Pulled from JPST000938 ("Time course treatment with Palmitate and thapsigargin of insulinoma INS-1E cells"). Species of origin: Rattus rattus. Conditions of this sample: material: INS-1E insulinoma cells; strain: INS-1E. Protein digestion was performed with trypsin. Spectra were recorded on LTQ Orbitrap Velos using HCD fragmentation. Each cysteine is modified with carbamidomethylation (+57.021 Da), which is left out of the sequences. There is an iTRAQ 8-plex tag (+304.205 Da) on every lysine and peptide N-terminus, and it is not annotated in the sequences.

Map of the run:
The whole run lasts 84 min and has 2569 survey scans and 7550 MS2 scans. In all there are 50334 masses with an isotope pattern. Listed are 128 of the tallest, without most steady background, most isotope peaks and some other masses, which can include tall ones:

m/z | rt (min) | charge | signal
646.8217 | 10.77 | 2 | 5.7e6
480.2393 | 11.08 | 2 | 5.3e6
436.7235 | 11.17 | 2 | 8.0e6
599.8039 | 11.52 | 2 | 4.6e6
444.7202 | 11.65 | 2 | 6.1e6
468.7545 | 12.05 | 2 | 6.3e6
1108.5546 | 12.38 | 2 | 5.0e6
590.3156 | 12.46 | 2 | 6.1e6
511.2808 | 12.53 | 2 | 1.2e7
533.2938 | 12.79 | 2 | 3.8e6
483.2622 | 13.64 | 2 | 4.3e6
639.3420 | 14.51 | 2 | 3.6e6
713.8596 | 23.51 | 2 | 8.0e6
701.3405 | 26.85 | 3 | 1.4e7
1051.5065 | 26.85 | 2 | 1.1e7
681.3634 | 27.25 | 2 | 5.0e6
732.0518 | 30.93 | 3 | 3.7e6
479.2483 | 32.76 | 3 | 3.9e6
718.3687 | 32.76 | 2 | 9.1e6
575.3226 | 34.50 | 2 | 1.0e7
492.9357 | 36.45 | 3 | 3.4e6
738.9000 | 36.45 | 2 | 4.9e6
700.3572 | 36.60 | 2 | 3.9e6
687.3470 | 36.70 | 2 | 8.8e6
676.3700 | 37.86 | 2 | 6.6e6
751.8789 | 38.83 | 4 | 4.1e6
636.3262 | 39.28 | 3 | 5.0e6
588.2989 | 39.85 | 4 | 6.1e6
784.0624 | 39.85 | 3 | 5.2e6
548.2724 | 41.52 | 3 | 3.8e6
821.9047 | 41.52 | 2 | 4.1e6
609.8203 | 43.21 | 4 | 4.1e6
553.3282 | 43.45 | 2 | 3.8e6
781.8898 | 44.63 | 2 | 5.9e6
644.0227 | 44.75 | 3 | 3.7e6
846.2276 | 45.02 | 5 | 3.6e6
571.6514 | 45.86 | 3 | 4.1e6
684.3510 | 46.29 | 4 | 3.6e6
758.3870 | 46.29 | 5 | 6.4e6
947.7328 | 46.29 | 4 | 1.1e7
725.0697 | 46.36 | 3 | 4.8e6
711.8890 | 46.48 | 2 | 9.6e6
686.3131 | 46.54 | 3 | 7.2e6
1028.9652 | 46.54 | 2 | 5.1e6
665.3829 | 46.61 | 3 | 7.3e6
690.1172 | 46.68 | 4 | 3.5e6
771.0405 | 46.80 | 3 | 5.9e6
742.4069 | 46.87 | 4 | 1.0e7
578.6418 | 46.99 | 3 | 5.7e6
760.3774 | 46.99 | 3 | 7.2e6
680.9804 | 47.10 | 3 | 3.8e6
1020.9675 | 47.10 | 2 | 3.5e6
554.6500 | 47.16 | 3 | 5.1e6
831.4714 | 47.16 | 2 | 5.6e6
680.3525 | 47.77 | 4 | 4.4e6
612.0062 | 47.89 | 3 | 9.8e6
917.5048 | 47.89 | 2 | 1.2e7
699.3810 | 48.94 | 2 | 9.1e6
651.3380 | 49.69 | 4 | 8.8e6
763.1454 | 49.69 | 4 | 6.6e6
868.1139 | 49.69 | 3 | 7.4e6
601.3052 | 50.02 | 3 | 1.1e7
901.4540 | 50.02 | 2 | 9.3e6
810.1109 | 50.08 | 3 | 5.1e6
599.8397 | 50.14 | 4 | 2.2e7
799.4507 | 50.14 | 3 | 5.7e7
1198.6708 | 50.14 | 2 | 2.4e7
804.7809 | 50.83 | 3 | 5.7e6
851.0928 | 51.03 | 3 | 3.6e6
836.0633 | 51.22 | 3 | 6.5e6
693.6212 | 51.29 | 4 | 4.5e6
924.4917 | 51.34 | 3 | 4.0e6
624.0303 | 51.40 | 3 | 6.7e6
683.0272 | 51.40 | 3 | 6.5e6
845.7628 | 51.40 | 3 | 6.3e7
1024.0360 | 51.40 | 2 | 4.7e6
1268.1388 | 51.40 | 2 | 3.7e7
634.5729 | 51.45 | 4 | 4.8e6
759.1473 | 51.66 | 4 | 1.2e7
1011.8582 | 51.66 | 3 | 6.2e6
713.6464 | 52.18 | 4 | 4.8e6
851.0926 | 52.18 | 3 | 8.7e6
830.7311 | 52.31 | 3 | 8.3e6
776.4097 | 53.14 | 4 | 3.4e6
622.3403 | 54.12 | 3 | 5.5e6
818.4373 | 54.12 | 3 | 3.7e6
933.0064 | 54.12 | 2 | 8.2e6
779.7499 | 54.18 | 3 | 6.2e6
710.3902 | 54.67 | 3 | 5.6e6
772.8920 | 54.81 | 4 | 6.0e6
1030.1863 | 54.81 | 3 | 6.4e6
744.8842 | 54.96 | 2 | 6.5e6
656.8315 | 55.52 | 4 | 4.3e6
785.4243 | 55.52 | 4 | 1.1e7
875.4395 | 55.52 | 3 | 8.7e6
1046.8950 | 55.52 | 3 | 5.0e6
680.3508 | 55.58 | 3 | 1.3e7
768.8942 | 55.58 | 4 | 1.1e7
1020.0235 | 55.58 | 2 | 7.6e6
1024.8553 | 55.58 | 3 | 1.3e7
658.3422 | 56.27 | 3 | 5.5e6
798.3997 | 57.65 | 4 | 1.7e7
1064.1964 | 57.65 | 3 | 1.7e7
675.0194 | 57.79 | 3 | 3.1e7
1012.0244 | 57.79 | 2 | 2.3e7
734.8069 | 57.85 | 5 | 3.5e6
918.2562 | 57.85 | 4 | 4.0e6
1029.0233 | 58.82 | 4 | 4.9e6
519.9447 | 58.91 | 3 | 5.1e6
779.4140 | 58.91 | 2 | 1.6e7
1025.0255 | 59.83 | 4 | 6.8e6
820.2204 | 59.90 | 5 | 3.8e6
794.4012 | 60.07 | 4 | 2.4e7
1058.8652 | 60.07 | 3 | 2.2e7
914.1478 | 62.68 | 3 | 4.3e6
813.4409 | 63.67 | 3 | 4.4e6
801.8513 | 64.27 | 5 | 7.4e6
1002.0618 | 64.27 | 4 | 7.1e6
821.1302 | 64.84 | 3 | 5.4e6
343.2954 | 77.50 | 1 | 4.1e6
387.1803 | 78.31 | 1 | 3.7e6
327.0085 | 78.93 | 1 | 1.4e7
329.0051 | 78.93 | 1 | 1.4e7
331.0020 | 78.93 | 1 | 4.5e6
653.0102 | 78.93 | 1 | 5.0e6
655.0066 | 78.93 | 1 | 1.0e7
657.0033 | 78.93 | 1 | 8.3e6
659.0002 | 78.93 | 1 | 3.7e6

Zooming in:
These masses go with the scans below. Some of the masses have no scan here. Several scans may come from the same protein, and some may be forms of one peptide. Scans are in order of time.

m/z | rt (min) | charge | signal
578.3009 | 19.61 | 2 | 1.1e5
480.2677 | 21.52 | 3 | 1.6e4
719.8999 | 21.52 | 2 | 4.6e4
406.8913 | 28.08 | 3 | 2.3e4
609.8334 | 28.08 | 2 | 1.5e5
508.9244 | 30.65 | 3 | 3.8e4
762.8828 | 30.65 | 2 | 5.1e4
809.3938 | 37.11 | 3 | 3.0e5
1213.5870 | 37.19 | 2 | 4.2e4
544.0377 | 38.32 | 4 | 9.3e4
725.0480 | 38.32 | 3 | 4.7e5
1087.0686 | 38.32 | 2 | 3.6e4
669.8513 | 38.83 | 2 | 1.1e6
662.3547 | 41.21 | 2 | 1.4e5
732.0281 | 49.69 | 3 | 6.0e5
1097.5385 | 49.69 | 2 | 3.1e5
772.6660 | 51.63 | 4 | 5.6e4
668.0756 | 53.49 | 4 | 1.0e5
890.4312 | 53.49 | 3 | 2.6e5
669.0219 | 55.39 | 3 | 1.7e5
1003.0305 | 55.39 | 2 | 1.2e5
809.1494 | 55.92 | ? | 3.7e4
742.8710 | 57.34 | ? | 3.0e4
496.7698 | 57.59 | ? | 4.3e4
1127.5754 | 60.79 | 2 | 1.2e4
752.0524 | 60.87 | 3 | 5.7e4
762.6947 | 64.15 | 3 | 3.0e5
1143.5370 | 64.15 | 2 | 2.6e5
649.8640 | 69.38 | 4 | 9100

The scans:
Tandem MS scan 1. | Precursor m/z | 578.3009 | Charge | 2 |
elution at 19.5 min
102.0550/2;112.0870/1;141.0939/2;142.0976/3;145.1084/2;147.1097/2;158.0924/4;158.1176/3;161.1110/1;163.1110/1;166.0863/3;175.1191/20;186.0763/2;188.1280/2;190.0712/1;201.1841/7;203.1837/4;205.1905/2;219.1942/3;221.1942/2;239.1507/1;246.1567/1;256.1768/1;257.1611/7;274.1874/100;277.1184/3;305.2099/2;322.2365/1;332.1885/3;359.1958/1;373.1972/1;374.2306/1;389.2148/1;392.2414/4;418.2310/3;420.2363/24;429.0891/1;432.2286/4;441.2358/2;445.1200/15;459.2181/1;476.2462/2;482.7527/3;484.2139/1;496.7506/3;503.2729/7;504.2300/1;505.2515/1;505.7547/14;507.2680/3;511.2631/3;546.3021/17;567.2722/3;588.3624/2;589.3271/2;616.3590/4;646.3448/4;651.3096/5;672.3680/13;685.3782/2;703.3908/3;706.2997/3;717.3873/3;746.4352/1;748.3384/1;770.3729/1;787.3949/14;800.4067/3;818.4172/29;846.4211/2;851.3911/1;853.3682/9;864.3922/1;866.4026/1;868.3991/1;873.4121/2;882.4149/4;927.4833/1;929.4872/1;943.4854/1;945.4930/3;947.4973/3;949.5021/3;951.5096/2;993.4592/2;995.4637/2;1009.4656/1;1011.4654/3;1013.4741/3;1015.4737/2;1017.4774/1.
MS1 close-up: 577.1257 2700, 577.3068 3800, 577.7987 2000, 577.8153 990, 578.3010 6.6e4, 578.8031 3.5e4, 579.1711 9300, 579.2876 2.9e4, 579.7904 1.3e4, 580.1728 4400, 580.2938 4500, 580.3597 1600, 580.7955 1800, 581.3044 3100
Identified fragments: [(175.1191, "y1 +R"), (274.1874, "y2 +V"), (389.2148, "y3 +D"), (476.2462, "y4 +S"), (589.3271, "y5 +L"), (420.2363, "b1 +D"), (567.2722, "b2 +M(+15.99)"), (882.4149, "b5 +LSD"), (158.0924, "y1-NH3"), (256.1768, "y2-H2O"), (257.1611, "y2-NH3"), (459.2181, "y4-NH3"), (672.3680, "y6-CH4SO"), (503.2729, "b2-CH4SO"), (616.3590, "b3-CH4SO"), (703.3908, "b4-CH4SO"), (818.4172, "b5-CH4SO"), (864.3922, "b5-H2O"), (392.2414, "a1"), (546.3021, "precursor-CH4SO++"), (112.0870, "imm. R-NH3"), (305.2099, "whole tag")]
Potential peptides:
* DM(+15.99)LSDVR | 0.99
Protein: Epidermal growth factor receptor substrate 15-like 1 (Eps15l1, A0A8I6A726, Rattus norvegicus)

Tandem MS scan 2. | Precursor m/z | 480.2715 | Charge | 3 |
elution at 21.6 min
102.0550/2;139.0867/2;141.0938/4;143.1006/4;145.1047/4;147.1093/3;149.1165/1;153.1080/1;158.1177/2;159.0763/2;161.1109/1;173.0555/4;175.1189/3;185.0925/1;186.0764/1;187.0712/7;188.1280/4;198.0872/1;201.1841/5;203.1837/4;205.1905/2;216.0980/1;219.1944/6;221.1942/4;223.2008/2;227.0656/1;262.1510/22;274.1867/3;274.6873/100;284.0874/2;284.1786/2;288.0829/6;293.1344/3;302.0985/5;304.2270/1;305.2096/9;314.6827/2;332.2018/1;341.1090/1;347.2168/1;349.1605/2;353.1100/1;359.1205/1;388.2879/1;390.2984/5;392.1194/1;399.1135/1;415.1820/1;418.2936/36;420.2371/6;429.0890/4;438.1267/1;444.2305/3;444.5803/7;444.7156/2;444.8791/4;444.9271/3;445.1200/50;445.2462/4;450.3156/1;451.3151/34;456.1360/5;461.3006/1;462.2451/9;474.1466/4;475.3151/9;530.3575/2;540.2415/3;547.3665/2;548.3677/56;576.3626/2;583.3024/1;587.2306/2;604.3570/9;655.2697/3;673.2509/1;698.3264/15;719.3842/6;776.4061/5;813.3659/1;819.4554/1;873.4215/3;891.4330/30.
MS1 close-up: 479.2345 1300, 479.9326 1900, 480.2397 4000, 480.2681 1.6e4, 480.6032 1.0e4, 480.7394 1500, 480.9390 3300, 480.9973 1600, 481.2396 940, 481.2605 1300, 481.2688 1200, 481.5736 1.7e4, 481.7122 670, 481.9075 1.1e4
Identified fragments: [(451.3151, "y1 +K"), (548.3677, "y2 +P"), (274.6873, "y2++"), (332.2018, "y3++ +D"), (418.2936, "b1 +I"), (475.3151, "b2 +G"), (604.3570, "b3 +E"), (719.3842, "b4 +D"), (776.4061, "b5 +G"), (891.4330, "b6 +D"), (530.3575, "y2-H2O"), (873.4215, "b6-H2O"), (390.2984, "a1"), (576.3626, "a3"), (159.0763, "internal-GE-CO"), (173.0555, "internal-DG"), (187.0712, "internal-GE"), (284.0874, "internal-GED-H2O"), (288.0829, "internal-DGD"), (302.0985, "internal-GED"), (359.1205, "internal-GEDG"), (102.0550, "imm. E"), (305.2096, "whole tag")]
Potential peptides:
* IGEDGDPK | 0.99
Protein: RWD domain-containing protein 4 (Rwdd4, Q569B7, Rattus norvegicus)

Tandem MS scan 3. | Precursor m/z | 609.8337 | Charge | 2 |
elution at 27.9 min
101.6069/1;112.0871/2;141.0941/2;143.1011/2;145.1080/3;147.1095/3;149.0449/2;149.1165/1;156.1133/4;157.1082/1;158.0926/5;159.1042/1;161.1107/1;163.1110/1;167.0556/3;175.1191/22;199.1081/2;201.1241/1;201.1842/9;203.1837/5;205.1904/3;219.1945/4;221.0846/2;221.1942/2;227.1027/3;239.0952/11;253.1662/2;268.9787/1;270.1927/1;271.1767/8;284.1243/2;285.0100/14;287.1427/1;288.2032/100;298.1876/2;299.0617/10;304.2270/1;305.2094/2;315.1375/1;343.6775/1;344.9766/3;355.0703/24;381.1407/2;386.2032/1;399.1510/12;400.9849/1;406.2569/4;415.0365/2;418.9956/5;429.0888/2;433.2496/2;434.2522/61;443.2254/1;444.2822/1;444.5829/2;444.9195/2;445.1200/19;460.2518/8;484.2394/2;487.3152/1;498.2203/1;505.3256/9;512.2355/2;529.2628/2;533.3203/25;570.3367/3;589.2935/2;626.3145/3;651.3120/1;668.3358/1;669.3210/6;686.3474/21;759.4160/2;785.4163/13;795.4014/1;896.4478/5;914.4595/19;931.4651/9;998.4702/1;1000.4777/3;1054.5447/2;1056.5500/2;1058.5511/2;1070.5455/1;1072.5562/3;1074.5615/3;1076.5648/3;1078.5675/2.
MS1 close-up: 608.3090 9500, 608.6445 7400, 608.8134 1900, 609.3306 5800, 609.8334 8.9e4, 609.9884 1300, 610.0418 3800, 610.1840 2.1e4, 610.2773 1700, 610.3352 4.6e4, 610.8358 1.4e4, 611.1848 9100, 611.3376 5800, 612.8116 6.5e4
Identified fragments: [(175.1191, "y1 +R"), (288.2032, "y2 +L"), (460.2518, "y4 +GD"), (589.2935, "y5 +E"), (686.3474, "y6 +P"), (343.6775, "y6++"), (785.4163, "y7 +V"), (434.2522, "b1 +E"), (533.3203, "b2 +V"), (759.4160, "b4 +PE"), (931.4651, "b6 +GD"), (157.1082, "y1-H2O"), (158.0926, "y1-NH3"), (270.1927, "y2-H2O"), (271.1767, "y2-NH3"), (386.2032, "y3-NH3"), (443.2254, "y4-NH3"), (668.3358, "y6-H2O"), (669.3210, "y6-NH3"), (406.2569, "a1"), (505.3256, "a2"), (199.1081, "internal-PE-CO"), (227.1027, "internal-PE"), (284.1243, "internal-PEG"), (399.1510, "internal-PEGD"), (512.2355, "internal-PEGDL"), (112.0871, "imm. R-NH3"), (305.2094, "whole tag")]
Potential peptides:
* EVPEGDLR | 0.99
Protein: RNA binding motif protein 12B (Rbm12b, D3ZM54, Rattus norvegicus)

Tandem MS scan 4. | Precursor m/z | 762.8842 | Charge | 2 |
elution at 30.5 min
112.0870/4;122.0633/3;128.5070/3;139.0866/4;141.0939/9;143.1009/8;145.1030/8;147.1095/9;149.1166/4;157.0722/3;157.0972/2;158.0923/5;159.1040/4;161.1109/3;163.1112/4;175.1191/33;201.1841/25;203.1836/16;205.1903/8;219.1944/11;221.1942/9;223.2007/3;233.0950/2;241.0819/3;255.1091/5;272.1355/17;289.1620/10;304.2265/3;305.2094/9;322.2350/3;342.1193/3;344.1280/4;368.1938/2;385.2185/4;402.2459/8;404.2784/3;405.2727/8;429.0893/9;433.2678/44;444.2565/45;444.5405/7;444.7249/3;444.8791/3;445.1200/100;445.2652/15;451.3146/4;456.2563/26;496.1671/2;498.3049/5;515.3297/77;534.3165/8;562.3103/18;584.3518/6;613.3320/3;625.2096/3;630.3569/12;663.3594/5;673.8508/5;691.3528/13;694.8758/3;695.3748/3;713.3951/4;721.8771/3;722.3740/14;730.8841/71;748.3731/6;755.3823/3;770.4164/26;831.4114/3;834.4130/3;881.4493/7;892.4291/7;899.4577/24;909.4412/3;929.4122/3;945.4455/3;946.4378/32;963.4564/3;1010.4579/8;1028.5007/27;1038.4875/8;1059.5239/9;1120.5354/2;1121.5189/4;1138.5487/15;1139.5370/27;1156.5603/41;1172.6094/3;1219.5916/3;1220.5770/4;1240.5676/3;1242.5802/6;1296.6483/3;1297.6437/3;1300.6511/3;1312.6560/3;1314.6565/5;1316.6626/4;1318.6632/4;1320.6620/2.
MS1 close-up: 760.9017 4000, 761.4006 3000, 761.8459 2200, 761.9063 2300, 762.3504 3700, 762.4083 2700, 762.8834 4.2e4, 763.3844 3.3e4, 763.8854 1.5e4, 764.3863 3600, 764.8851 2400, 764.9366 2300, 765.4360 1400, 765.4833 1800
Identified fragments: [(175.1191, "y1 +R"), (289.1620, "y2 +N"), (402.2459, "y3 +I"), (515.3297, "y4 +L"), (630.3569, "y5 +D"), (834.4130, "y7 +GM(+15.99)"), (963.4564, "y8 +E"), (433.2678, "b1 +Q"), (562.3103, "b2 +E"), (691.3528, "b3 +E"), (748.3731, "b4 +G"), (158.0923, "y1-NH3"), (272.1355, "y2-NH3"), (385.2185, "y3-NH3"), (498.3049, "y4-NH3"), (613.3320, "y5-NH3"), (713.3951, "y6-CH4SO"), (770.4164, "y7-CH4SO"), (899.4577, "y8-CH4SO"), (945.4455, "y8-H2O"), (946.4378, "y8-NH3"), (1028.5007, "y9-CH4SO"), (831.4114, "b5-CH4SO"), (1059.5239, "b7-CH4SO"), (1172.6094, "b8-CH4SO"), (1219.5916, "b8-NH3"), (405.2727, "a1"), (534.3165, "a2"), (663.3594, "a3"), (730.8841, "precursor-CH4SO++"), (112.0870, "imm. R-NH3"), (305.2094, "whole tag"), (1220.5770, "b8-NH3 iso1")]
Potential peptides:
* QEEGM(+15.99)DLINR | 0.99
Protein: P2R1A-PPP2R2A-interacting phosphatase regulator 1 (Pabir1, Q6AYT4, Rattus norvegicus)

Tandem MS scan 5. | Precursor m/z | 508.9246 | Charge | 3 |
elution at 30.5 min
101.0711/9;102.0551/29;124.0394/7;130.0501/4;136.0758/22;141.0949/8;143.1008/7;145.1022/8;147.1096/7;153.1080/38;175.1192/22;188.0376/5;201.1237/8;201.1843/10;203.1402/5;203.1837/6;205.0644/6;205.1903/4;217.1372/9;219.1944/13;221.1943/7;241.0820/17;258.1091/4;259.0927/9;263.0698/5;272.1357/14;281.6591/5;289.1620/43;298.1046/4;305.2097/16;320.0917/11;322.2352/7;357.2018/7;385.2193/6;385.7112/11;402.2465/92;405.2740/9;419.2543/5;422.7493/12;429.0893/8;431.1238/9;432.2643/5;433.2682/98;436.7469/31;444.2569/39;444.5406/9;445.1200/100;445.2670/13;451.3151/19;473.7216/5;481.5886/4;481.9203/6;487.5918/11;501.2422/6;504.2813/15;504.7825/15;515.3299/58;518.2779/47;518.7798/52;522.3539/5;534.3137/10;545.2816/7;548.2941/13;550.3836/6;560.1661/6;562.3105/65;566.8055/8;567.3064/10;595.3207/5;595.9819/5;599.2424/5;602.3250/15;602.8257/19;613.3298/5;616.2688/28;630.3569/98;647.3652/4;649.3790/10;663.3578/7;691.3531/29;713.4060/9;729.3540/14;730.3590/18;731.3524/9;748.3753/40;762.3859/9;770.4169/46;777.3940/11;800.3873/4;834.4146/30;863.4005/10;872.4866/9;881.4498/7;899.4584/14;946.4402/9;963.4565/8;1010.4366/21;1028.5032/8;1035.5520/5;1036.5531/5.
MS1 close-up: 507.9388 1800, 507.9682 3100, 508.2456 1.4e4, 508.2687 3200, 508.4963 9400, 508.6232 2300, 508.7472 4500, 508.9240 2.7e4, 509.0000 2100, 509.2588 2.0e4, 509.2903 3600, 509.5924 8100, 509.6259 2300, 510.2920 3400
The same neutral mass as scan 4, in a different charge state and at about the same time. Recurring here: that scan's b4, y1, y2, y3, y4, y5, y7 and y8.
Identified fragments: [(175.1192, "y1 +R"), (289.1620, "y2 +N"), (402.2465, "y3 +I"), (515.3299, "y4 +L"), (630.3569, "y5 +D"), (777.3940, "y6 +M(+15.99)"), (834.4146, "y7 +G"), (963.4565, "y8 +E"), (433.2682, "b1 +Q"), (562.3105, "b2 +E"), (691.3531, "b3 +E"), (748.3753, "b4 +G"), (1010.4366, "b6 +M(+15.99)D"), (272.1357, "y2-NH3"), (385.2193, "y3-NH3"), (613.3298, "y5-NH3"), (770.4169, "y7-CH4SO"), (899.4584, "y8-CH4SO"), (473.7216, "y8-NH3++"), (1028.5032, "y9-CH4SO"), (545.2816, "b2-NH3"), (731.3524, "b4-NH3"), (946.4402, "b6-CH4SO"), (405.2740, "a1"), (534.3137, "a2"), (663.3578, "a3"), (487.5918, "precursor-CH4SO+++"), (205.0644, "internal-GM(+15.99)"), (241.0820, "internal-EE-H2O"), (259.0927, "internal-EE"), (263.0698, "internal-M(+15.99)D"), (320.0917, "internal-GM(+15.99)D"), (101.0711, "imm. Q"), (102.0551, "imm. E"), (305.2097, "whole tag")]
Potential peptides:
* QEEGM(+15.99)DLINR | 0.99
Protein: P2R1A-PPP2R2A-interacting phosphatase regulator 1 (Pabir1, Q6AYT4, Rattus norvegicus)

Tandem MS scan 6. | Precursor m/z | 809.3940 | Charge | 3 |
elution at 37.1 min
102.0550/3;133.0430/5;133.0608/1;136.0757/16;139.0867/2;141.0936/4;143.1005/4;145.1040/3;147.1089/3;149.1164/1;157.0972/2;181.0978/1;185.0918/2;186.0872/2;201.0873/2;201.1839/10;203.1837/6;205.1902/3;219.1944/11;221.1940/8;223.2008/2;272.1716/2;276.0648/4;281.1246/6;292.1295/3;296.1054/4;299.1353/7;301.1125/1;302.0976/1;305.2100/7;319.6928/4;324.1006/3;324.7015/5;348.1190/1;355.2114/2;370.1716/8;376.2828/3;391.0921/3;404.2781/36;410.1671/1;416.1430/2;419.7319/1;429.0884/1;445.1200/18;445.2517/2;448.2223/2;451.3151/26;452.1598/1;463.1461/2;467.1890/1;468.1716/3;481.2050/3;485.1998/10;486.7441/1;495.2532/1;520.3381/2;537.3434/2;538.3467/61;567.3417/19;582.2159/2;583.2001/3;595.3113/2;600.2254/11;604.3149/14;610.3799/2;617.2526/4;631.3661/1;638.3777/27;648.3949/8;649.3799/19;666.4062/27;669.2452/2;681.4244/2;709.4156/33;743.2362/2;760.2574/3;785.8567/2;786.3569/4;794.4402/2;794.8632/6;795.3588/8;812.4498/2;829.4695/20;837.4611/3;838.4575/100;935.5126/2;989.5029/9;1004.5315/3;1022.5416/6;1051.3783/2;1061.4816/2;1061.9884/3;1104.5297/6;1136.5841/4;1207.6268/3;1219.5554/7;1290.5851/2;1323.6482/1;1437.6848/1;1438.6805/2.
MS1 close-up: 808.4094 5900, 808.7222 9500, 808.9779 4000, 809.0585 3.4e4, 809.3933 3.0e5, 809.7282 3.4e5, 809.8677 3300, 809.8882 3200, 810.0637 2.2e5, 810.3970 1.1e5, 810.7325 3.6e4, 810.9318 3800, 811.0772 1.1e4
Identified fragments: [(451.3151, "y1 +K"), (538.3467, "y2 +S"), (666.4062, "y3 +Q"), (829.4695, "y4 +Y"), (989.5029, "y5 +C"), (495.2532, "y5++"), (1104.5297, "y6 +D"), (1219.5554, "y7 +D"), (1290.5851, "y8 +A"), (794.8632, "y11++ +PSN"), (404.2781, "b1 +V"), (567.3417, "b2 +Y"), (638.3777, "b3 +A"), (709.4156, "b4 +A"), (838.4575, "b5 +E"), (935.5126, "b6 +P"), (1022.5416, "b7 +S"), (1136.5841, "b8 +N"), (1207.6268, "b9 +A"), (1437.6848, "b11 +DD"), (520.3381, "y2-H2O"), (648.3949, "y3-H2O"), (649.3799, "y3-NH3"), (324.7015, "y3-H2O++"), (812.4498, "y4-NH3"), (486.7441, "y5-NH3++"), (785.8567, "y11-H2O++"), (786.3569, "y11-NH3++"), (1004.5315, "b7-H2O"), (376.2828, "a1"), (610.3799, "a3"), (681.4244, "a4"), (157.0972, "internal-PS-CO"), (185.0918, "internal-PS"), (186.0872, "internal-NA"), (201.0873, "internal-AE"), (276.0648, "internal-DC"), (281.1246, "internal-PSN-H2O"), (292.1295, "internal-YQ"), (296.1054, "internal-CY-CO"), (299.1353, "internal-PSN"), (301.1125, "internal-NAD"), (302.0976, "internal-ADD"), (324.1006, "internal-CY"), (370.1716, "internal-PSNA"), (391.0921, "internal-DDC"), (416.1430, "internal-NADD"), (452.1598, "internal-CYQ"), (485.1998, "internal-PSNAD"), (600.2254, "internal-PSNADD"), (102.0550, "imm. E"), (133.0430, "imm. C(cam)"), (136.0757, "imm. Y"), (305.2100, "whole tag"), (795.3588, "y11++ iso1"), (1438.6805, "b11 iso1")]
Potential peptides:
* VYAAEPSNADDCYQSK | 0.99
Protein: Serine racemase (Srr, Q76EQ0, Rattus norvegicus)

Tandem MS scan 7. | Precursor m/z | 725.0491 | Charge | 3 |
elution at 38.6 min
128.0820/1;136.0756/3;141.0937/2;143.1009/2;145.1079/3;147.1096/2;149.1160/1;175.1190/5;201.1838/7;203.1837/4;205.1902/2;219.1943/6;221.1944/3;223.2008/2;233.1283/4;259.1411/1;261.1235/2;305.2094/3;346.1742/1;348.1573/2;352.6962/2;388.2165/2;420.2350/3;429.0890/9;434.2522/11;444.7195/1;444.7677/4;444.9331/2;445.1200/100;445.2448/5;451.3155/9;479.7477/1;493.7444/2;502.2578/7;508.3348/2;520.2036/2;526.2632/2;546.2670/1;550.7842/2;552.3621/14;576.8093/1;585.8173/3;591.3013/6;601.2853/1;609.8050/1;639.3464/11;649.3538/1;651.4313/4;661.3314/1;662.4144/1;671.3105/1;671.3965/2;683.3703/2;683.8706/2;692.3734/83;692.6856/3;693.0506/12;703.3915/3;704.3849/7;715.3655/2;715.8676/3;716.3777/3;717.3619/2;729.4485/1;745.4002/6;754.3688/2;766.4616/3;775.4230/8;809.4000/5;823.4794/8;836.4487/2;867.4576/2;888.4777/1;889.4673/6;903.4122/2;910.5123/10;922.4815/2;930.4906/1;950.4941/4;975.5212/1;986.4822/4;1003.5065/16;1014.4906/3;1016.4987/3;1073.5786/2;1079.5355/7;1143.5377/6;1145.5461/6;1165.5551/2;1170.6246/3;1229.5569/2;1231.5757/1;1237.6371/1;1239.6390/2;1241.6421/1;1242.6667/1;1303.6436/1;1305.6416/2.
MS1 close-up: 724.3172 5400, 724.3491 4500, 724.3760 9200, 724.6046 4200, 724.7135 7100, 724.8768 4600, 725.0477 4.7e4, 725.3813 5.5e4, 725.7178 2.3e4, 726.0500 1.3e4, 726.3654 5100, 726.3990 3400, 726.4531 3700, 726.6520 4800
Identified fragments: [(451.3155, "y1 +K"), (552.3621, "y2 +T"), (651.4313, "y3 +V"), (766.4616, "y4 +D"), (823.4794, "y5 +G"), (910.5123, "y6 +S"), (1073.5786, "y7 +Y"), (1170.6246, "y8 +P"), (585.8173, "y8++"), (420.2350, "b1 +D"), (591.3013, "b3 +GN"), (704.3849, "b4 +L"), (775.4230, "b5 +A"), (889.4673, "b6 +N"), (1003.5065, "b7 +N"), (576.8093, "y8-H2O++"), (986.4822, "b7-NH3"), (975.5212, "a7"), (348.1573, "internal-PYS"), (520.2036, "internal-PYSGD"), (136.0756, "imm. Y"), (305.2094, "whole tag")]
Potential peptides:
* DGNLANNPYSGDVTK | 0.99
Protein: Ubiquitin-associated protein 2 (Ubap2, A0A0G2JYI7, Rattus norvegicus)

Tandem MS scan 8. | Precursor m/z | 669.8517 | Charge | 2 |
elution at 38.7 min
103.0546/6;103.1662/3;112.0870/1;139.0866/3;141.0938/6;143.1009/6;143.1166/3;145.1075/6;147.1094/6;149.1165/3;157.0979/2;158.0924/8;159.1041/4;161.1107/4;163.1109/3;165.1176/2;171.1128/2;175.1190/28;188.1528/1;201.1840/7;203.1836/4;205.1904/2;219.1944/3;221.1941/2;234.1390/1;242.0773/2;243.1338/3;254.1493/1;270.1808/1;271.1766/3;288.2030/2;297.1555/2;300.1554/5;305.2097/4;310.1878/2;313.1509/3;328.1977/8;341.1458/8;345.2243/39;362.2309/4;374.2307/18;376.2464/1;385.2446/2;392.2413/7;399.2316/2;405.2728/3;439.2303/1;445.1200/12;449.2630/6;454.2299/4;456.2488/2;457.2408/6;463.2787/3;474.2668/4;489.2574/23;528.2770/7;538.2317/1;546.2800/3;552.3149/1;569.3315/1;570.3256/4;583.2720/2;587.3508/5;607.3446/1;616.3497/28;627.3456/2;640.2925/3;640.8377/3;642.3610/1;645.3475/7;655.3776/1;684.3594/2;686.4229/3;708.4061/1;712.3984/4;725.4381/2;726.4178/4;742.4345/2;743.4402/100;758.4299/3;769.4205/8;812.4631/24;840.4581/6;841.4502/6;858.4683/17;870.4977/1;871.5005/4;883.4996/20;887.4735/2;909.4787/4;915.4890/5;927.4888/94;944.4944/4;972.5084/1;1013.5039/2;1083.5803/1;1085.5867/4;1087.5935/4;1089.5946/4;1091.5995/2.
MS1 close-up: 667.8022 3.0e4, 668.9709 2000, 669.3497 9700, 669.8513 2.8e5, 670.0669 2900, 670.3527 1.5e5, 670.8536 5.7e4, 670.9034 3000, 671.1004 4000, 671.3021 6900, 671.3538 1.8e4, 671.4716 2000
Identified fragments: no assignments
Potential peptides: unknown

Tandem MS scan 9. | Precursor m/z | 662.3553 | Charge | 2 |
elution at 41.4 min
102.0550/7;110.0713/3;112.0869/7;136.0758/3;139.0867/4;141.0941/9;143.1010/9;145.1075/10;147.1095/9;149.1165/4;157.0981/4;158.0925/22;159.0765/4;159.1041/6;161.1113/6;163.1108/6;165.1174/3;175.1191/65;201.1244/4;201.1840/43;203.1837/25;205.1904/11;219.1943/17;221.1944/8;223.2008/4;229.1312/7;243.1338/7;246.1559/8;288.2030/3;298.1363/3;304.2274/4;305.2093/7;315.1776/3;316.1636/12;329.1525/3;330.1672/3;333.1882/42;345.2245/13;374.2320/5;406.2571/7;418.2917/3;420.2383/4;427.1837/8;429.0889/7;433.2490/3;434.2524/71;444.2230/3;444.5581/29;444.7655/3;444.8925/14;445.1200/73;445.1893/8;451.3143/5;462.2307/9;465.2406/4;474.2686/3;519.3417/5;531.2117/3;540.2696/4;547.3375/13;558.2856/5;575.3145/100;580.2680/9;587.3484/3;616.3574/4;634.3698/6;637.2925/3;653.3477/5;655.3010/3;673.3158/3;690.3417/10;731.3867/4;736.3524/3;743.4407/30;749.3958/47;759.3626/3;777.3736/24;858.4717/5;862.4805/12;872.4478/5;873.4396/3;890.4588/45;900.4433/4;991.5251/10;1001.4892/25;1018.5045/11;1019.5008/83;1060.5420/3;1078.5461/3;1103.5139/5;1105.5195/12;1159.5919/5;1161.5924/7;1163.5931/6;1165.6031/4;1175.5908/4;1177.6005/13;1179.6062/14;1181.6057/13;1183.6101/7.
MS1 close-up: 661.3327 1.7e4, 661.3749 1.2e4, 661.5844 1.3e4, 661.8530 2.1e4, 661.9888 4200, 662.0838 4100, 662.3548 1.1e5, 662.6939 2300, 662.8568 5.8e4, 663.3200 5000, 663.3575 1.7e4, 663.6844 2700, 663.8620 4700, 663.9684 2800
Identified fragments: [(175.1191, "y1 +R"), (246.1559, "y2 +A"), (333.1882, "y3 +S"), (462.2307, "y4 +E"), (575.3145, "y5 +L"), (690.3417, "y6 +D"), (777.3736, "y7 +S"), (890.4588, "y8 +L"), (434.2524, "b1 +E"), (547.3375, "b2 +L"), (634.3698, "b3 +S"), (749.3958, "b4 +D"), (862.4805, "b5 +L"), (991.5251, "b6 +E"), (158.0925, "y1-NH3"), (229.1312, "y2-NH3"), (315.1776, "y3-H2O"), (316.1636, "y3-NH3"), (444.2230, "y4-H2O"), (558.2856, "y5-NH3"), (673.3158, "y6-NH3"), (759.3626, "y7-H2O"), (872.4478, "y8-H2O"), (616.3574, "b3-H2O"), (731.3867, "b4-H2O"), (1060.5420, "b7-H2O"), (406.2571, "a1"), (519.3417, "a2"), (653.3477, "precursor-H2O++"), (159.0765, "internal-SA"), (201.1244, "internal-LS"), (243.1338, "internal-LE"), (330.1672, "internal-LES"), (445.1893, "internal-SDLE"), (102.0550, "imm. E"), (112.0869, "imm. R-NH3"), (305.2093, "whole tag"), (873.4396, "y8-H2O iso1")]
Potential peptides:
* ELSDLESAR | 0.99
Protein: Multifunctional protein CAD (Cad, A0A8I5ZMM2, Rattus norvegicus)

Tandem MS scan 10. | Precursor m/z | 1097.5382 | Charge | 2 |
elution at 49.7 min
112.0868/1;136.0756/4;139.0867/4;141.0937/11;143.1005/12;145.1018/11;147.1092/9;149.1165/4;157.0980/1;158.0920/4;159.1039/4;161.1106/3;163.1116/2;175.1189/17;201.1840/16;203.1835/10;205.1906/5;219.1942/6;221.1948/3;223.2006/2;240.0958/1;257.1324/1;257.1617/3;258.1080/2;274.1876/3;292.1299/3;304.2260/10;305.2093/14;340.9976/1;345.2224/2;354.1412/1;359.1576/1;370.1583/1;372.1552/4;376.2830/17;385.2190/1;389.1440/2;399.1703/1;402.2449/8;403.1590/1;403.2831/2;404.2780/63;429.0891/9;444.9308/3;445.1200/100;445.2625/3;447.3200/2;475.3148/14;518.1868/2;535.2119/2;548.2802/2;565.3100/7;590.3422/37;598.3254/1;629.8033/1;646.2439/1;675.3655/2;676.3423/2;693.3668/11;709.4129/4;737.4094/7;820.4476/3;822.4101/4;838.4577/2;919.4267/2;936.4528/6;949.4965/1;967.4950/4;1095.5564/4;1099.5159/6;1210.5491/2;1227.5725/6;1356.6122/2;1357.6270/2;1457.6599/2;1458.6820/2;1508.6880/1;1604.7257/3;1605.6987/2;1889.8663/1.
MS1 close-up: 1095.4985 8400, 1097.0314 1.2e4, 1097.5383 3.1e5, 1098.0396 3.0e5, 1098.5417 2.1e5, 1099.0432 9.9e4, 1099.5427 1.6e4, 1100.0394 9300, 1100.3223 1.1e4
Identified fragments: [(175.1189, "y1 +R"), (274.1876, "y2 +V"), (345.2224, "y3 +A"), (402.2449, "y4 +G"), (565.3100, "y5 +Y"), (693.3668, "y6 +Q"), (822.4101, "y7 +E"), (936.4528, "y8 +N"), (1099.5159, "y9 +Y"), (1227.5725, "y10 +Q"), (1356.6122, "y11 +E"), (1457.6599, "y12 +T"), (1604.7257, "y13 +F"), (404.2780, "b1 +V"), (475.3148, "b2 +A"), (590.3422, "b3 +D"), (737.4094, "b4 +F"), (838.4577, "b5 +T"), (967.4950, "b6 +E"), (1095.5564, "b7 +Q"), (158.0920, "y1-NH3"), (257.1617, "y2-NH3"), (385.2190, "y4-NH3"), (548.2802, "y5-NH3"), (676.3423, "y6-NH3"), (919.4267, "y8-NH3"), (1210.5491, "y10-NH3"), (820.4476, "b5-H2O"), (949.4965, "b6-H2O"), (376.2830, "a1"), (447.3200, "a2"), (709.4129, "a4"), (240.0958, "internal-EQ-H2O"), (258.1080, "internal-EQ"), (292.1299, "internal-QY"), (354.1412, "internal-NEQ-H2O"), (359.1576, "internal-TEQ"), (372.1552, "internal-NEQ"), (535.2119, "internal-EQYN"), (112.0868, "imm. R-NH3"), (136.0756, "imm. Y"), (305.2093, "whole tag"), (1357.6270, "y11 iso1"), (1458.6820, "y12 iso1")]
Potential peptides:
* VADFTEQYNEQYGAVR | 0.99
Protein: RNA-binding protein 4B (Rbm4b, Q64LC9, Rattus norvegicus)

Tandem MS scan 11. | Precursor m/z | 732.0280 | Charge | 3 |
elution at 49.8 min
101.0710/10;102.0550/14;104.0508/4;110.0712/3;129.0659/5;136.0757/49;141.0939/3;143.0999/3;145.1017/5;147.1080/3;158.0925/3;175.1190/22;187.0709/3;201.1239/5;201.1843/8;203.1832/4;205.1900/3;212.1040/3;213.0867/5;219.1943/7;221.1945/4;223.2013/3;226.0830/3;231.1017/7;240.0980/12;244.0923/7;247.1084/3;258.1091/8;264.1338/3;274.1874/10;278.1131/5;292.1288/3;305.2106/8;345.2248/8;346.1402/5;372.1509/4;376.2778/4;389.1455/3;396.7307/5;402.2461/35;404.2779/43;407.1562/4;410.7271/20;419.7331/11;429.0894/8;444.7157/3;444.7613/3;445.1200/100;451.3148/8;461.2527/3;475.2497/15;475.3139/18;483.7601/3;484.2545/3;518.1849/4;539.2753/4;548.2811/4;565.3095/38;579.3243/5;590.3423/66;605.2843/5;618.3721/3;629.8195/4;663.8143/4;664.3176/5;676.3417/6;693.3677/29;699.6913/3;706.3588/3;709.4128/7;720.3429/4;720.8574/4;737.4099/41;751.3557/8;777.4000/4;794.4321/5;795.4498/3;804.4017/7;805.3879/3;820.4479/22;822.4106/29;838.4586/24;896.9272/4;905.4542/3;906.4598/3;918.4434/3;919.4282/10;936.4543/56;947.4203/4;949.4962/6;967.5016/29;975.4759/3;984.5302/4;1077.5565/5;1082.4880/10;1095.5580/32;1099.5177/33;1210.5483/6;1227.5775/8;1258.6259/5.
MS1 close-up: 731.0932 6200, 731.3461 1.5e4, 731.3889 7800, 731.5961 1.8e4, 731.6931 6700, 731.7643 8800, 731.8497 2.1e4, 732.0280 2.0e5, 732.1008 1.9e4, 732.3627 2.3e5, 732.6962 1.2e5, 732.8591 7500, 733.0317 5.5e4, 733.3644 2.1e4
The same neutral mass as scan 10, in a different charge state and at about the same time. Shared peaks include scan 10's y3, y4, y5, y6, y7, y8, y9 and y10.
Identified fragments: [(175.1190, "y1 +R"), (274.1874, "y2 +V"), (345.2248, "y3 +A"), (402.2461, "y4 +G"), (565.3095, "y5 +Y"), (693.3677, "y6 +Q"), (822.4106, "y7 +E"), (936.4543, "y8 +N"), (1099.5177, "y9 +Y"), (1227.5775, "y10 +Q"), (404.2779, "b1 +V"), (475.3139, "b2 +A"), (590.3423, "b3 +D"), (737.4099, "b4 +F"), (838.4586, "b5 +T"), (967.5016, "b6 +E"), (1095.5580, "b7 +Q"), (1258.6259, "b8 +Y"), (158.0925, "y1-NH3"), (548.2811, "y5-NH3"), (676.3417, "y6-NH3"), (804.4017, "y7-H2O"), (805.3879, "y7-NH3"), (918.4434, "y8-H2O"), (919.4282, "y8-NH3"), (1082.4880, "y9-NH3"), (1210.5483, "y10-NH3"), (605.2843, "y10-H2O++"), (820.4479, "b5-H2O"), (949.4962, "b6-H2O"), (1077.5565, "b7-H2O"), (709.4128, "a4"), (129.0659, "internal-GA"), (187.0709, "internal-AD"), (213.0867, "internal-TE-H2O"), (226.0830, "internal-NE-H2O"), (231.1017, "internal-TE"), (240.0980, "internal-EQ-H2O"), (244.0923, "internal-NE"), (258.1091, "internal-EQ"), (264.1338, "internal-QY-CO"), (278.1131, "internal-YN"), (292.1288, "internal-QY"), (372.1509, "internal-NEQ"), (389.1455, "internal-YNE-H2O"), (407.1562, "internal-YNE"), (101.0710, "imm. Q"), (102.0550, "imm. E"), (136.0757, "imm. Y"), (305.2106, "whole tag")]
Potential peptides:
* VADFTEQYNEQYGAVR | 0.99
Protein: RNA-binding protein 4B (Rbm4b, Q64LC9, Rattus norvegicus)

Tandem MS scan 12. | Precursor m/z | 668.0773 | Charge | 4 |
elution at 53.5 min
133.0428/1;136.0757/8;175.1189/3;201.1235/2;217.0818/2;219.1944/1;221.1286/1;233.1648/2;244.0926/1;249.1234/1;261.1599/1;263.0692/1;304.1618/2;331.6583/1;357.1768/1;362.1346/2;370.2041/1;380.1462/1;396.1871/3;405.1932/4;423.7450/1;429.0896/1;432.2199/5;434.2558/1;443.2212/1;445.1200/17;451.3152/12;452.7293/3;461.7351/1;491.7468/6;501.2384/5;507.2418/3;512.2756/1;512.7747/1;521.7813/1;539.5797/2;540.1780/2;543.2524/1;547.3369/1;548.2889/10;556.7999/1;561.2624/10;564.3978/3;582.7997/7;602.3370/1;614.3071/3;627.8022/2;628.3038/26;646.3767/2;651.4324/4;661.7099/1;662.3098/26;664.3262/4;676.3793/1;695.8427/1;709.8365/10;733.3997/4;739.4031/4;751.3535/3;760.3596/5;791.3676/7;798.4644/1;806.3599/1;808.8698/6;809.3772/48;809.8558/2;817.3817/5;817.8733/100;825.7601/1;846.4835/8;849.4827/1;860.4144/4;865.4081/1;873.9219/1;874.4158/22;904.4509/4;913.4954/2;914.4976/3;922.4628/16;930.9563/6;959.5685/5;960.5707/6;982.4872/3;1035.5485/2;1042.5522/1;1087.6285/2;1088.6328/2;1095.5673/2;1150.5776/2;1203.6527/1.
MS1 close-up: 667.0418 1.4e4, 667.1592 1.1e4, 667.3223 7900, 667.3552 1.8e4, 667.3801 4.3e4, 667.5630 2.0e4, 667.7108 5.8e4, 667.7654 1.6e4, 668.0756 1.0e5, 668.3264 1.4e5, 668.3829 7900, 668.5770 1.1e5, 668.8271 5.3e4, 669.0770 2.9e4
Identified fragments: [(175.1189, "y1 +R"), (304.1618, "y2 +E"), (432.2199, "y3 +Q"), (561.2624, "y4 +E"), (662.3098, "y5 +T"), (331.6583, "y5++"), (809.3772, "y6 +F"), (405.1932, "y6++"), (922.4628, "y7 +L"), (461.7351, "y7++"), (1035.5485, "y8 +I"), (1150.5776, "y9 +D"), (739.4031, "b3 +RYD"), (370.2041, "b3++"), (982.4872, "b5 +QD"), (491.7468, "b5++"), (1095.5673, "b6 +L"), (548.2889, "b6++"), (628.3038, "b7++ +C"), (709.8365, "b8++ +Y"), (760.3596, "b9++ +T"), (817.8733, "b10++ +D"), (874.4158, "b11++ +I"), (930.9563, "b12++ +L"), (543.2524, "y4-H2O"), (791.3676, "y6-H2O"), (396.1871, "y6-H2O++"), (904.4509, "y7-H2O"), (452.7293, "y7-H2O++"), (751.3535, "b9-H2O++"), (808.8698, "b10-H2O++"), (865.4081, "b11-H2O++"), (217.0818, "internal-TD"), (221.1286, "internal-FT-CO"), (233.1648, "internal-LF-CO"), (244.0926, "internal-DQ"), (249.1234, "internal-FT"), (261.1599, "internal-LF"), (357.1768, "internal-QDL"), (362.1346, "internal-YTD-H2O"), (380.1462, "internal-YTD"), (540.1780, "internal-CYTD"), (133.0428, "imm. C(cam)"), (136.0757, "imm. Y")]
Potential peptides:
* RYDQDLCYTDILFTEQER | 0.99
Protein: 116 kDa U5 small nuclear ribonucleoprotein component (Eftud2, F1LM66, Rattus norvegicus)
Probably mixed in: ELEGLLQDM(+15.99)SIK/3 at m/z 667.38, with y1 451.3152, b2 547.3369, y2 564.3978, y3 651.4324, b3 676.3793, b4 733.3997, y4 798.4644, b5 846.4835, y5 913.4954, b6 959.5685, b7 1087.6285

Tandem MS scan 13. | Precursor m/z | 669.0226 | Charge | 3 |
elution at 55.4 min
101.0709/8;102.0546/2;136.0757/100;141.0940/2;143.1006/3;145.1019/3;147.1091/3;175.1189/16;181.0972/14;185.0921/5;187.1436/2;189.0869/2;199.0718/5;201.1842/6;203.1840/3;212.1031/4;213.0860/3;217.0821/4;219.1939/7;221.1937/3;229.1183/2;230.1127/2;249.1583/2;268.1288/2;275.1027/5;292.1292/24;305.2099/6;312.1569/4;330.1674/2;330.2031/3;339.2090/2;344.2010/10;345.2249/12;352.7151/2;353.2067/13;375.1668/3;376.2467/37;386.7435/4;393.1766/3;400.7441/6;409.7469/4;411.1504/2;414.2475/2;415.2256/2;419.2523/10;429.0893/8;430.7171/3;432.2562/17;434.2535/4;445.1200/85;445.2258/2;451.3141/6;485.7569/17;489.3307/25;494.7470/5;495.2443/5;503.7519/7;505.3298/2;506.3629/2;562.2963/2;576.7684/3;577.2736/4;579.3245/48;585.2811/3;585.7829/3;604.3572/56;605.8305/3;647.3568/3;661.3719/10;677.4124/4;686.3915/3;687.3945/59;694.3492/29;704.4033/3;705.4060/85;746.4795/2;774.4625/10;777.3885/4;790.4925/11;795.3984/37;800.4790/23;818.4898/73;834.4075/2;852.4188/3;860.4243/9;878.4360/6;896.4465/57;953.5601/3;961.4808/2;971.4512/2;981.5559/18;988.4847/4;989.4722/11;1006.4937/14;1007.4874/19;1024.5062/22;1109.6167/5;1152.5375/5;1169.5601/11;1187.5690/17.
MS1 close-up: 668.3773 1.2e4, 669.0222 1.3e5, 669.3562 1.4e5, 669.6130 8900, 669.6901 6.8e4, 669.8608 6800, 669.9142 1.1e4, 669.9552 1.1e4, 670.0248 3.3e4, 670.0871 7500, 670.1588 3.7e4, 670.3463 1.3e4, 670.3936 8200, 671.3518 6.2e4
Identified fragments: [(175.1189, "y1 +R"), (345.2249, "y3 +GI"), (432.2562, "y4 +S"), (579.3245, "y5 +F"), (694.3492, "y6 +D"), (795.3984, "y7 +T"), (896.4465, "y8 +T"), (1024.5062, "y9 +Q"), (1187.5690, "y10 +Y"), (376.2467, "b1 +A"), (489.3307, "b2 +I"), (604.3572, "b3 +D"), (705.4060, "b4 +T"), (818.4898, "b5 +I"), (981.5559, "b6 +Y"), (1109.6167, "b7 +Q"), (414.2475, "y4-H2O"), (415.2256, "y4-NH3"), (562.2963, "y5-NH3"), (777.3885, "y7-H2O"), (878.4360, "y8-H2O"), (1006.4937, "y9-H2O"), (1007.4874, "y9-NH3"), (503.7519, "y9-H2O++"), (1169.5601, "y10-H2O"), (585.2811, "y10-H2O++"), (687.3945, "b4-H2O"), (800.4790, "b5-H2O"), (677.4124, "a4"), (790.4925, "a5"), (953.5601, "a6"), (189.0869, "internal-DT-CO"), (199.0718, "internal-DT-H2O"), (212.1031, "internal-QT-H2O"), (217.0821, "internal-DT"), (229.1183, "internal-ID"), (230.1127, "internal-QT"), (292.1292, "internal-YQ"), (312.1569, "internal-IDT-H2O"), (330.1674, "internal-IDT"), (375.1668, "internal-YQT-H2O"), (393.1766, "internal-YQT"), (101.0709, "imm. Q"), (136.0757, "imm. Y"), (305.2099, "whole tag"), (585.7829, "y10-H2O++ iso1")]
Potential peptides:
* AIDTIYQTTDFSGIR | 0.99
Protein: Disintegrin and metalloproteinase domain-containing protein 10 (Adam10, Q10743, Rattus norvegicus)

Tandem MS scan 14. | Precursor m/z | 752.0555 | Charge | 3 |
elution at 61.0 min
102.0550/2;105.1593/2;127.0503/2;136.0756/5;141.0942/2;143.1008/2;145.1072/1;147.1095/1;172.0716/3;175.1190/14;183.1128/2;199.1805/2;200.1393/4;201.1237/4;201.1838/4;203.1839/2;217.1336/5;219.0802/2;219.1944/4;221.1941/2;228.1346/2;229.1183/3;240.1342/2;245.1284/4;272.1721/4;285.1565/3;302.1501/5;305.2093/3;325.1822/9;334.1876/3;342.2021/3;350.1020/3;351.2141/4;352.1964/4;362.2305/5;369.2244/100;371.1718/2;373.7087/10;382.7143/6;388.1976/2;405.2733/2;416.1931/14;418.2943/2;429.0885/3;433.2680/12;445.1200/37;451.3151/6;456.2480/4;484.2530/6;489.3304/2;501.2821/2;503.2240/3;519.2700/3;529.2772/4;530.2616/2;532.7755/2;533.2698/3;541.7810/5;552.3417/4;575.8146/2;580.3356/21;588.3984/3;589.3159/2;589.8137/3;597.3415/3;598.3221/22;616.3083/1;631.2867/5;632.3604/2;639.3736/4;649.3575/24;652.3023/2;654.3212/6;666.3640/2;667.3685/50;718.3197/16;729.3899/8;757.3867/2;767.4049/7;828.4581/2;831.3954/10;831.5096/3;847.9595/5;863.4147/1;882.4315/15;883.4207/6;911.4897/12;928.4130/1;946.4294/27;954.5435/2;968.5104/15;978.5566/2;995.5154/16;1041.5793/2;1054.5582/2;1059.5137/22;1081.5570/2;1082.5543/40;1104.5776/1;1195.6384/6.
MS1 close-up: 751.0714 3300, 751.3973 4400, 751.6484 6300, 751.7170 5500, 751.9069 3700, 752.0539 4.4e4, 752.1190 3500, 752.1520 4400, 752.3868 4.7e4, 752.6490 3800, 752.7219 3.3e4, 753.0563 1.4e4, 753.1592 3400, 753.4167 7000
Identified fragments: [(175.1190, "y1 +R"), (272.1721, "y2 +P"), (369.2244, "y3 +P"), (484.2530, "y4 +D"), (631.2867, "y5 +M(+15.99)"), (718.3197, "y6 +S"), (831.3954, "y7 +L"), (946.4294, "y8 +D"), (1059.5137, "y9 +I"), (530.2616, "y9++"), (362.2305, "b1 +G"), (433.2680, "b2 +A"), (580.3356, "b3 +F"), (667.3685, "b4 +S"), (911.4897, "b6 +PF"), (968.5104, "b7 +G"), (1082.5543, "b8 +N"), (1195.6384, "b9 +I"), (351.2141, "y3-H2O"), (352.1964, "y3-NH3"), (654.3212, "y6-CH4SO"), (767.4049, "y7-CH4SO"), (882.4315, "y8-CH4SO"), (928.4130, "y8-H2O"), (995.5154, "y9-CH4SO"), (649.3575, "b4-H2O"), (405.2733, "a2"), (552.3417, "a3"), (639.3736, "a4"), (1054.5582, "a8"), (172.0716, "internal-GN"), (183.1128, "internal-LS-H2O"), (200.1393, "internal-NI-CO"), (201.1237, "internal-LS"), (217.1336, "internal-PF-CO"), (228.1346, "internal-NI"), (229.1183, "internal-ID"), (245.1284, "internal-PF"), (285.1565, "internal-GNI"), (302.1501, "internal-PFG"), (342.2021, "internal-IID"), (350.1020, "internal-SM(+15.99)D"), (416.1931, "internal-PFGN"), (456.2480, "internal-NIID"), (529.2772, "internal-PFGNI"), (305.2093, "whole tag"), (883.4207, "y8-CH4SO iso1")]
Potential peptides:
* GAFSPFGNIIDLSM(+15.99)DPPR | 0.99
Protein: Negative elongation factor E (Nelfe, A0A8J8XR86, Rattus norvegicus)

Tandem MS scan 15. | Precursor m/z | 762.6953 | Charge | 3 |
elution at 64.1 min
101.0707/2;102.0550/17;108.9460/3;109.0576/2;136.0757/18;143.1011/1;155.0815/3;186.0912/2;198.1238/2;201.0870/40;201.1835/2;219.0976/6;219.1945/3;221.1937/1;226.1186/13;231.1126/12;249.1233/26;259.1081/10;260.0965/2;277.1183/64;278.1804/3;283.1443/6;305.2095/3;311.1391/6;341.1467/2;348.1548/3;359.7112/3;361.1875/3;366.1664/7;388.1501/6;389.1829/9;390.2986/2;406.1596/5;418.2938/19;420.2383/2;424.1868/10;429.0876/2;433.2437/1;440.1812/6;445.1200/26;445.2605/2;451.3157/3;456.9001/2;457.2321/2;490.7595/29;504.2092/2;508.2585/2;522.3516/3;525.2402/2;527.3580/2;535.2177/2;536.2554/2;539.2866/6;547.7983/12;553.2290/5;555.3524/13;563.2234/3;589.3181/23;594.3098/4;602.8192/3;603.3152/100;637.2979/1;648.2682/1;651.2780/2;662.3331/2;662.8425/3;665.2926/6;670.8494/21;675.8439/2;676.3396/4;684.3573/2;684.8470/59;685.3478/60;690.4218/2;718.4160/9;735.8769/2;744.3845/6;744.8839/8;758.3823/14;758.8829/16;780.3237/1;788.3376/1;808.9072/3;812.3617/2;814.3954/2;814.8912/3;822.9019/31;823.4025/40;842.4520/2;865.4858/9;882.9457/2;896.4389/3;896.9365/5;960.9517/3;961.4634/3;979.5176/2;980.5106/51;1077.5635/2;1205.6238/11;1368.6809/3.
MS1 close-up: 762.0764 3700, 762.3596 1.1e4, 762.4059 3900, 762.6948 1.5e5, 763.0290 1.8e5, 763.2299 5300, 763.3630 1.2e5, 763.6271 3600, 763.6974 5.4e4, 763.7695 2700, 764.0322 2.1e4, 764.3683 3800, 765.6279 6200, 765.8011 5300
Identified fragments: [(219.0976, "y2 +EA"), (366.1664, "y3 +F"), (418.2938, "b1 +I"), (555.3524, "b2 +H"), (278.1804, "b2++"), (718.4160, "b3 +Y"), (359.7112, "b3++"), (865.4858, "b4 +F"), (433.2437, "b4++"), (980.5106, "b5 +D"), (490.7595, "b5++"), (1077.5635, "b6 +P"), (539.2866, "b6++"), (1205.6238, "b7 +Q"), (603.3152, "b7++"), (1368.6809, "b8 +Y"), (684.8470, "b8++"), (758.3823, "b9++ +F"), (822.9019, "b10++ +E"), (896.4389, "b11++ +F"), (960.9517, "b12++ +E"), (201.0870, "y2-H2O"), (348.1548, "y3-H2O"), (594.3098, "b7-H2O++"), (675.8439, "b8-H2O++"), (676.3396, "b8-NH3++"), (814.3954, "b10-NH3++"), (390.2986, "a1"), (527.3580, "a2"), (690.4218, "a3"), (198.1238, "internal-PQ-CO"), (226.1186, "internal-PQ"), (249.1233, "internal-FE-CO"), (259.1081, "internal-FE-H2O"), (277.1183, "internal-FE"), (283.1443, "internal-YF-CO"), (311.1391, "internal-YF"), (341.1467, "internal-DPQ"), (388.1501, "internal-EFE-H2O"), (389.1829, "internal-PQY"), (406.1596, "internal-EFE"), (424.1868, "internal-FEF"), (440.1812, "internal-YFE"), (504.2092, "internal-DPQY"), (536.2554, "internal-PQYF"), (553.2290, "internal-FEFE"), (563.2234, "internal-HYFD"), (665.2926, "internal-PQYFE"), (812.3617, "internal-PQYFEF"), (101.0707, "imm. Q"), (102.0550, "imm. E"), (136.0757, "imm. Y"), (305.2095, "whole tag"), (685.3478, "b8++ iso1"), (758.8829, "b9++ iso1"), (814.8912, "b10-NH3++ iso1"), (823.4025, "b10++ iso1"), (896.9365, "b11++ iso1"), (961.4634, "b12++ iso1")]
Potential peptides:
* IHYFDPQYFEFEFEA | 0.99
Protein: Eukaryotic translation initiation factor 3 subunit I (Eif3i, B0BNA7, Rattus norvegicus)

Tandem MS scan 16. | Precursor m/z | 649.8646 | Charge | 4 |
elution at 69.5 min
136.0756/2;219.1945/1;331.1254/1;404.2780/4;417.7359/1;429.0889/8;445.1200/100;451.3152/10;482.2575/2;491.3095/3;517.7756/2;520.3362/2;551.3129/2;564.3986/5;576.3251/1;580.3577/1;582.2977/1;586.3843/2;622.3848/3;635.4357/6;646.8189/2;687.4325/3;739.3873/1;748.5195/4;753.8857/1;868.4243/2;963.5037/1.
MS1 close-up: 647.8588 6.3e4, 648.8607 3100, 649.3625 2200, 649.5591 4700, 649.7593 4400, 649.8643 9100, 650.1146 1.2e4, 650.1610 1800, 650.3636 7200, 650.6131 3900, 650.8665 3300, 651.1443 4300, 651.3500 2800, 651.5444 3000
Identified fragments: [(451.3152, "y1 +K"), (564.3986, "y2 +I"), (635.4357, "y3 +A"), (748.5195, "y4 +L"), (404.2780, "b1 +V"), (491.3095, "b2 +S"), (687.4325, "b4 +PV"), (963.5037, "b6 +M(+15.99)E"), (331.1254, "internal-TND")]
Potential peptides:
* VSPVM(+15.99)EAEELTNDILAIK | 0.90
Protein: ArfGAP with RhoGAP domain, ankyrin repeat and PH domain 2 (Arap2, A0ABK0LIB6, Rattus norvegicus)

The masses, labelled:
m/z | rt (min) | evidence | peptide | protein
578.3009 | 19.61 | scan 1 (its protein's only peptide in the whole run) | DM(+15.99)LSDVR | Eps15l1 (rests on one peptide)
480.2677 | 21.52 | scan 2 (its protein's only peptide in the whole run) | IGEDGDPK | Rwdd4 (rests on one peptide)
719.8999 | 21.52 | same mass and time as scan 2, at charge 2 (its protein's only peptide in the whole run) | IGEDGDPK | Rwdd4 (rests on one peptide)
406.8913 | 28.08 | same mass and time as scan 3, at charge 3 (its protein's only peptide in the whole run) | EVPEGDLR | Rbm12b (rests on one peptide)
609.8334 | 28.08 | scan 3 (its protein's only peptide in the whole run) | EVPEGDLR | Rbm12b (rests on one peptide)
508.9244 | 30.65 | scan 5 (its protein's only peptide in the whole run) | QEEGM(+15.99)DLINR | Pabir1 (rests on one peptide)
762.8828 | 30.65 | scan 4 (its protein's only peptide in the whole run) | QEEGM(+15.99)DLINR | Pabir1 (rests on one peptide)
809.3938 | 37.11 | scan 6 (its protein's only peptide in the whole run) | VYAAEPSNADDCYQSK | Srr (rests on one peptide)
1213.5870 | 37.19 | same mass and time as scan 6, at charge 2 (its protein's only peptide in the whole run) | VYAAEPSNADDCYQSK | Srr (rests on one peptide)
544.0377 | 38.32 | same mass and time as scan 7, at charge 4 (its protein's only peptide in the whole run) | DGNLANNPYSGDVTK | Ubap2 (rests on one peptide)
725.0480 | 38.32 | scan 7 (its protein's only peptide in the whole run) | DGNLANNPYSGDVTK | Ubap2 (rests on one peptide)
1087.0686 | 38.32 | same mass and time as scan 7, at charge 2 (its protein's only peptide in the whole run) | DGNLANNPYSGDVTK | Ubap2 (rests on one peptide)
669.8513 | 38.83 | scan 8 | unknown | -
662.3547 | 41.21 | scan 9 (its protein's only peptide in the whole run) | ELSDLESAR | Cad (rests on one peptide)
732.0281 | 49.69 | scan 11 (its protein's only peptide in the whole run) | VADFTEQYNEQYGAVR | Rbm4b (rests on one peptide)
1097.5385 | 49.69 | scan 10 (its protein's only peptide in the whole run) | VADFTEQYNEQYGAVR | Rbm4b (rests on one peptide)
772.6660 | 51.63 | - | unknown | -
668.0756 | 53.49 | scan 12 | RYDQDLCYTDILFTEQER | Eftud2
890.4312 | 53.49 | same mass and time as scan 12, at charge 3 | RYDQDLCYTDILFTEQER | Eftud2
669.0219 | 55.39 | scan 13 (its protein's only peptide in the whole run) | AIDTIYQTTDFSGIR | Adam10 (rests on one peptide)
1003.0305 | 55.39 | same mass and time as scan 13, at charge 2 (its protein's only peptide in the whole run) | AIDTIYQTTDFSGIR | Adam10 (rests on one peptide)
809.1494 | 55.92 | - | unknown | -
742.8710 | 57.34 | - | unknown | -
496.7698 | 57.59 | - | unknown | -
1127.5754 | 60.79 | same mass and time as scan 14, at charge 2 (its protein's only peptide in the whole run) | GAFSPFGNIIDLSM(+15.99)DPPR | Nelfe (rests on one peptide)
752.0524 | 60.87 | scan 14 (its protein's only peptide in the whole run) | GAFSPFGNIIDLSM(+15.99)DPPR | Nelfe (rests on one peptide)
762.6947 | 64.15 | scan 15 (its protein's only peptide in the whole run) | IHYFDPQYFEFEFEA | Eif3i (rests on one peptide)
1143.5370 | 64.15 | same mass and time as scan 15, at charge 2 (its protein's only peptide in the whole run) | IHYFDPQYFEFEFEA | Eif3i (rests on one peptide)
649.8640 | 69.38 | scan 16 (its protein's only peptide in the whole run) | VSPVM(+15.99)EAEELTNDILAIK | Arap2 (rests on one peptide)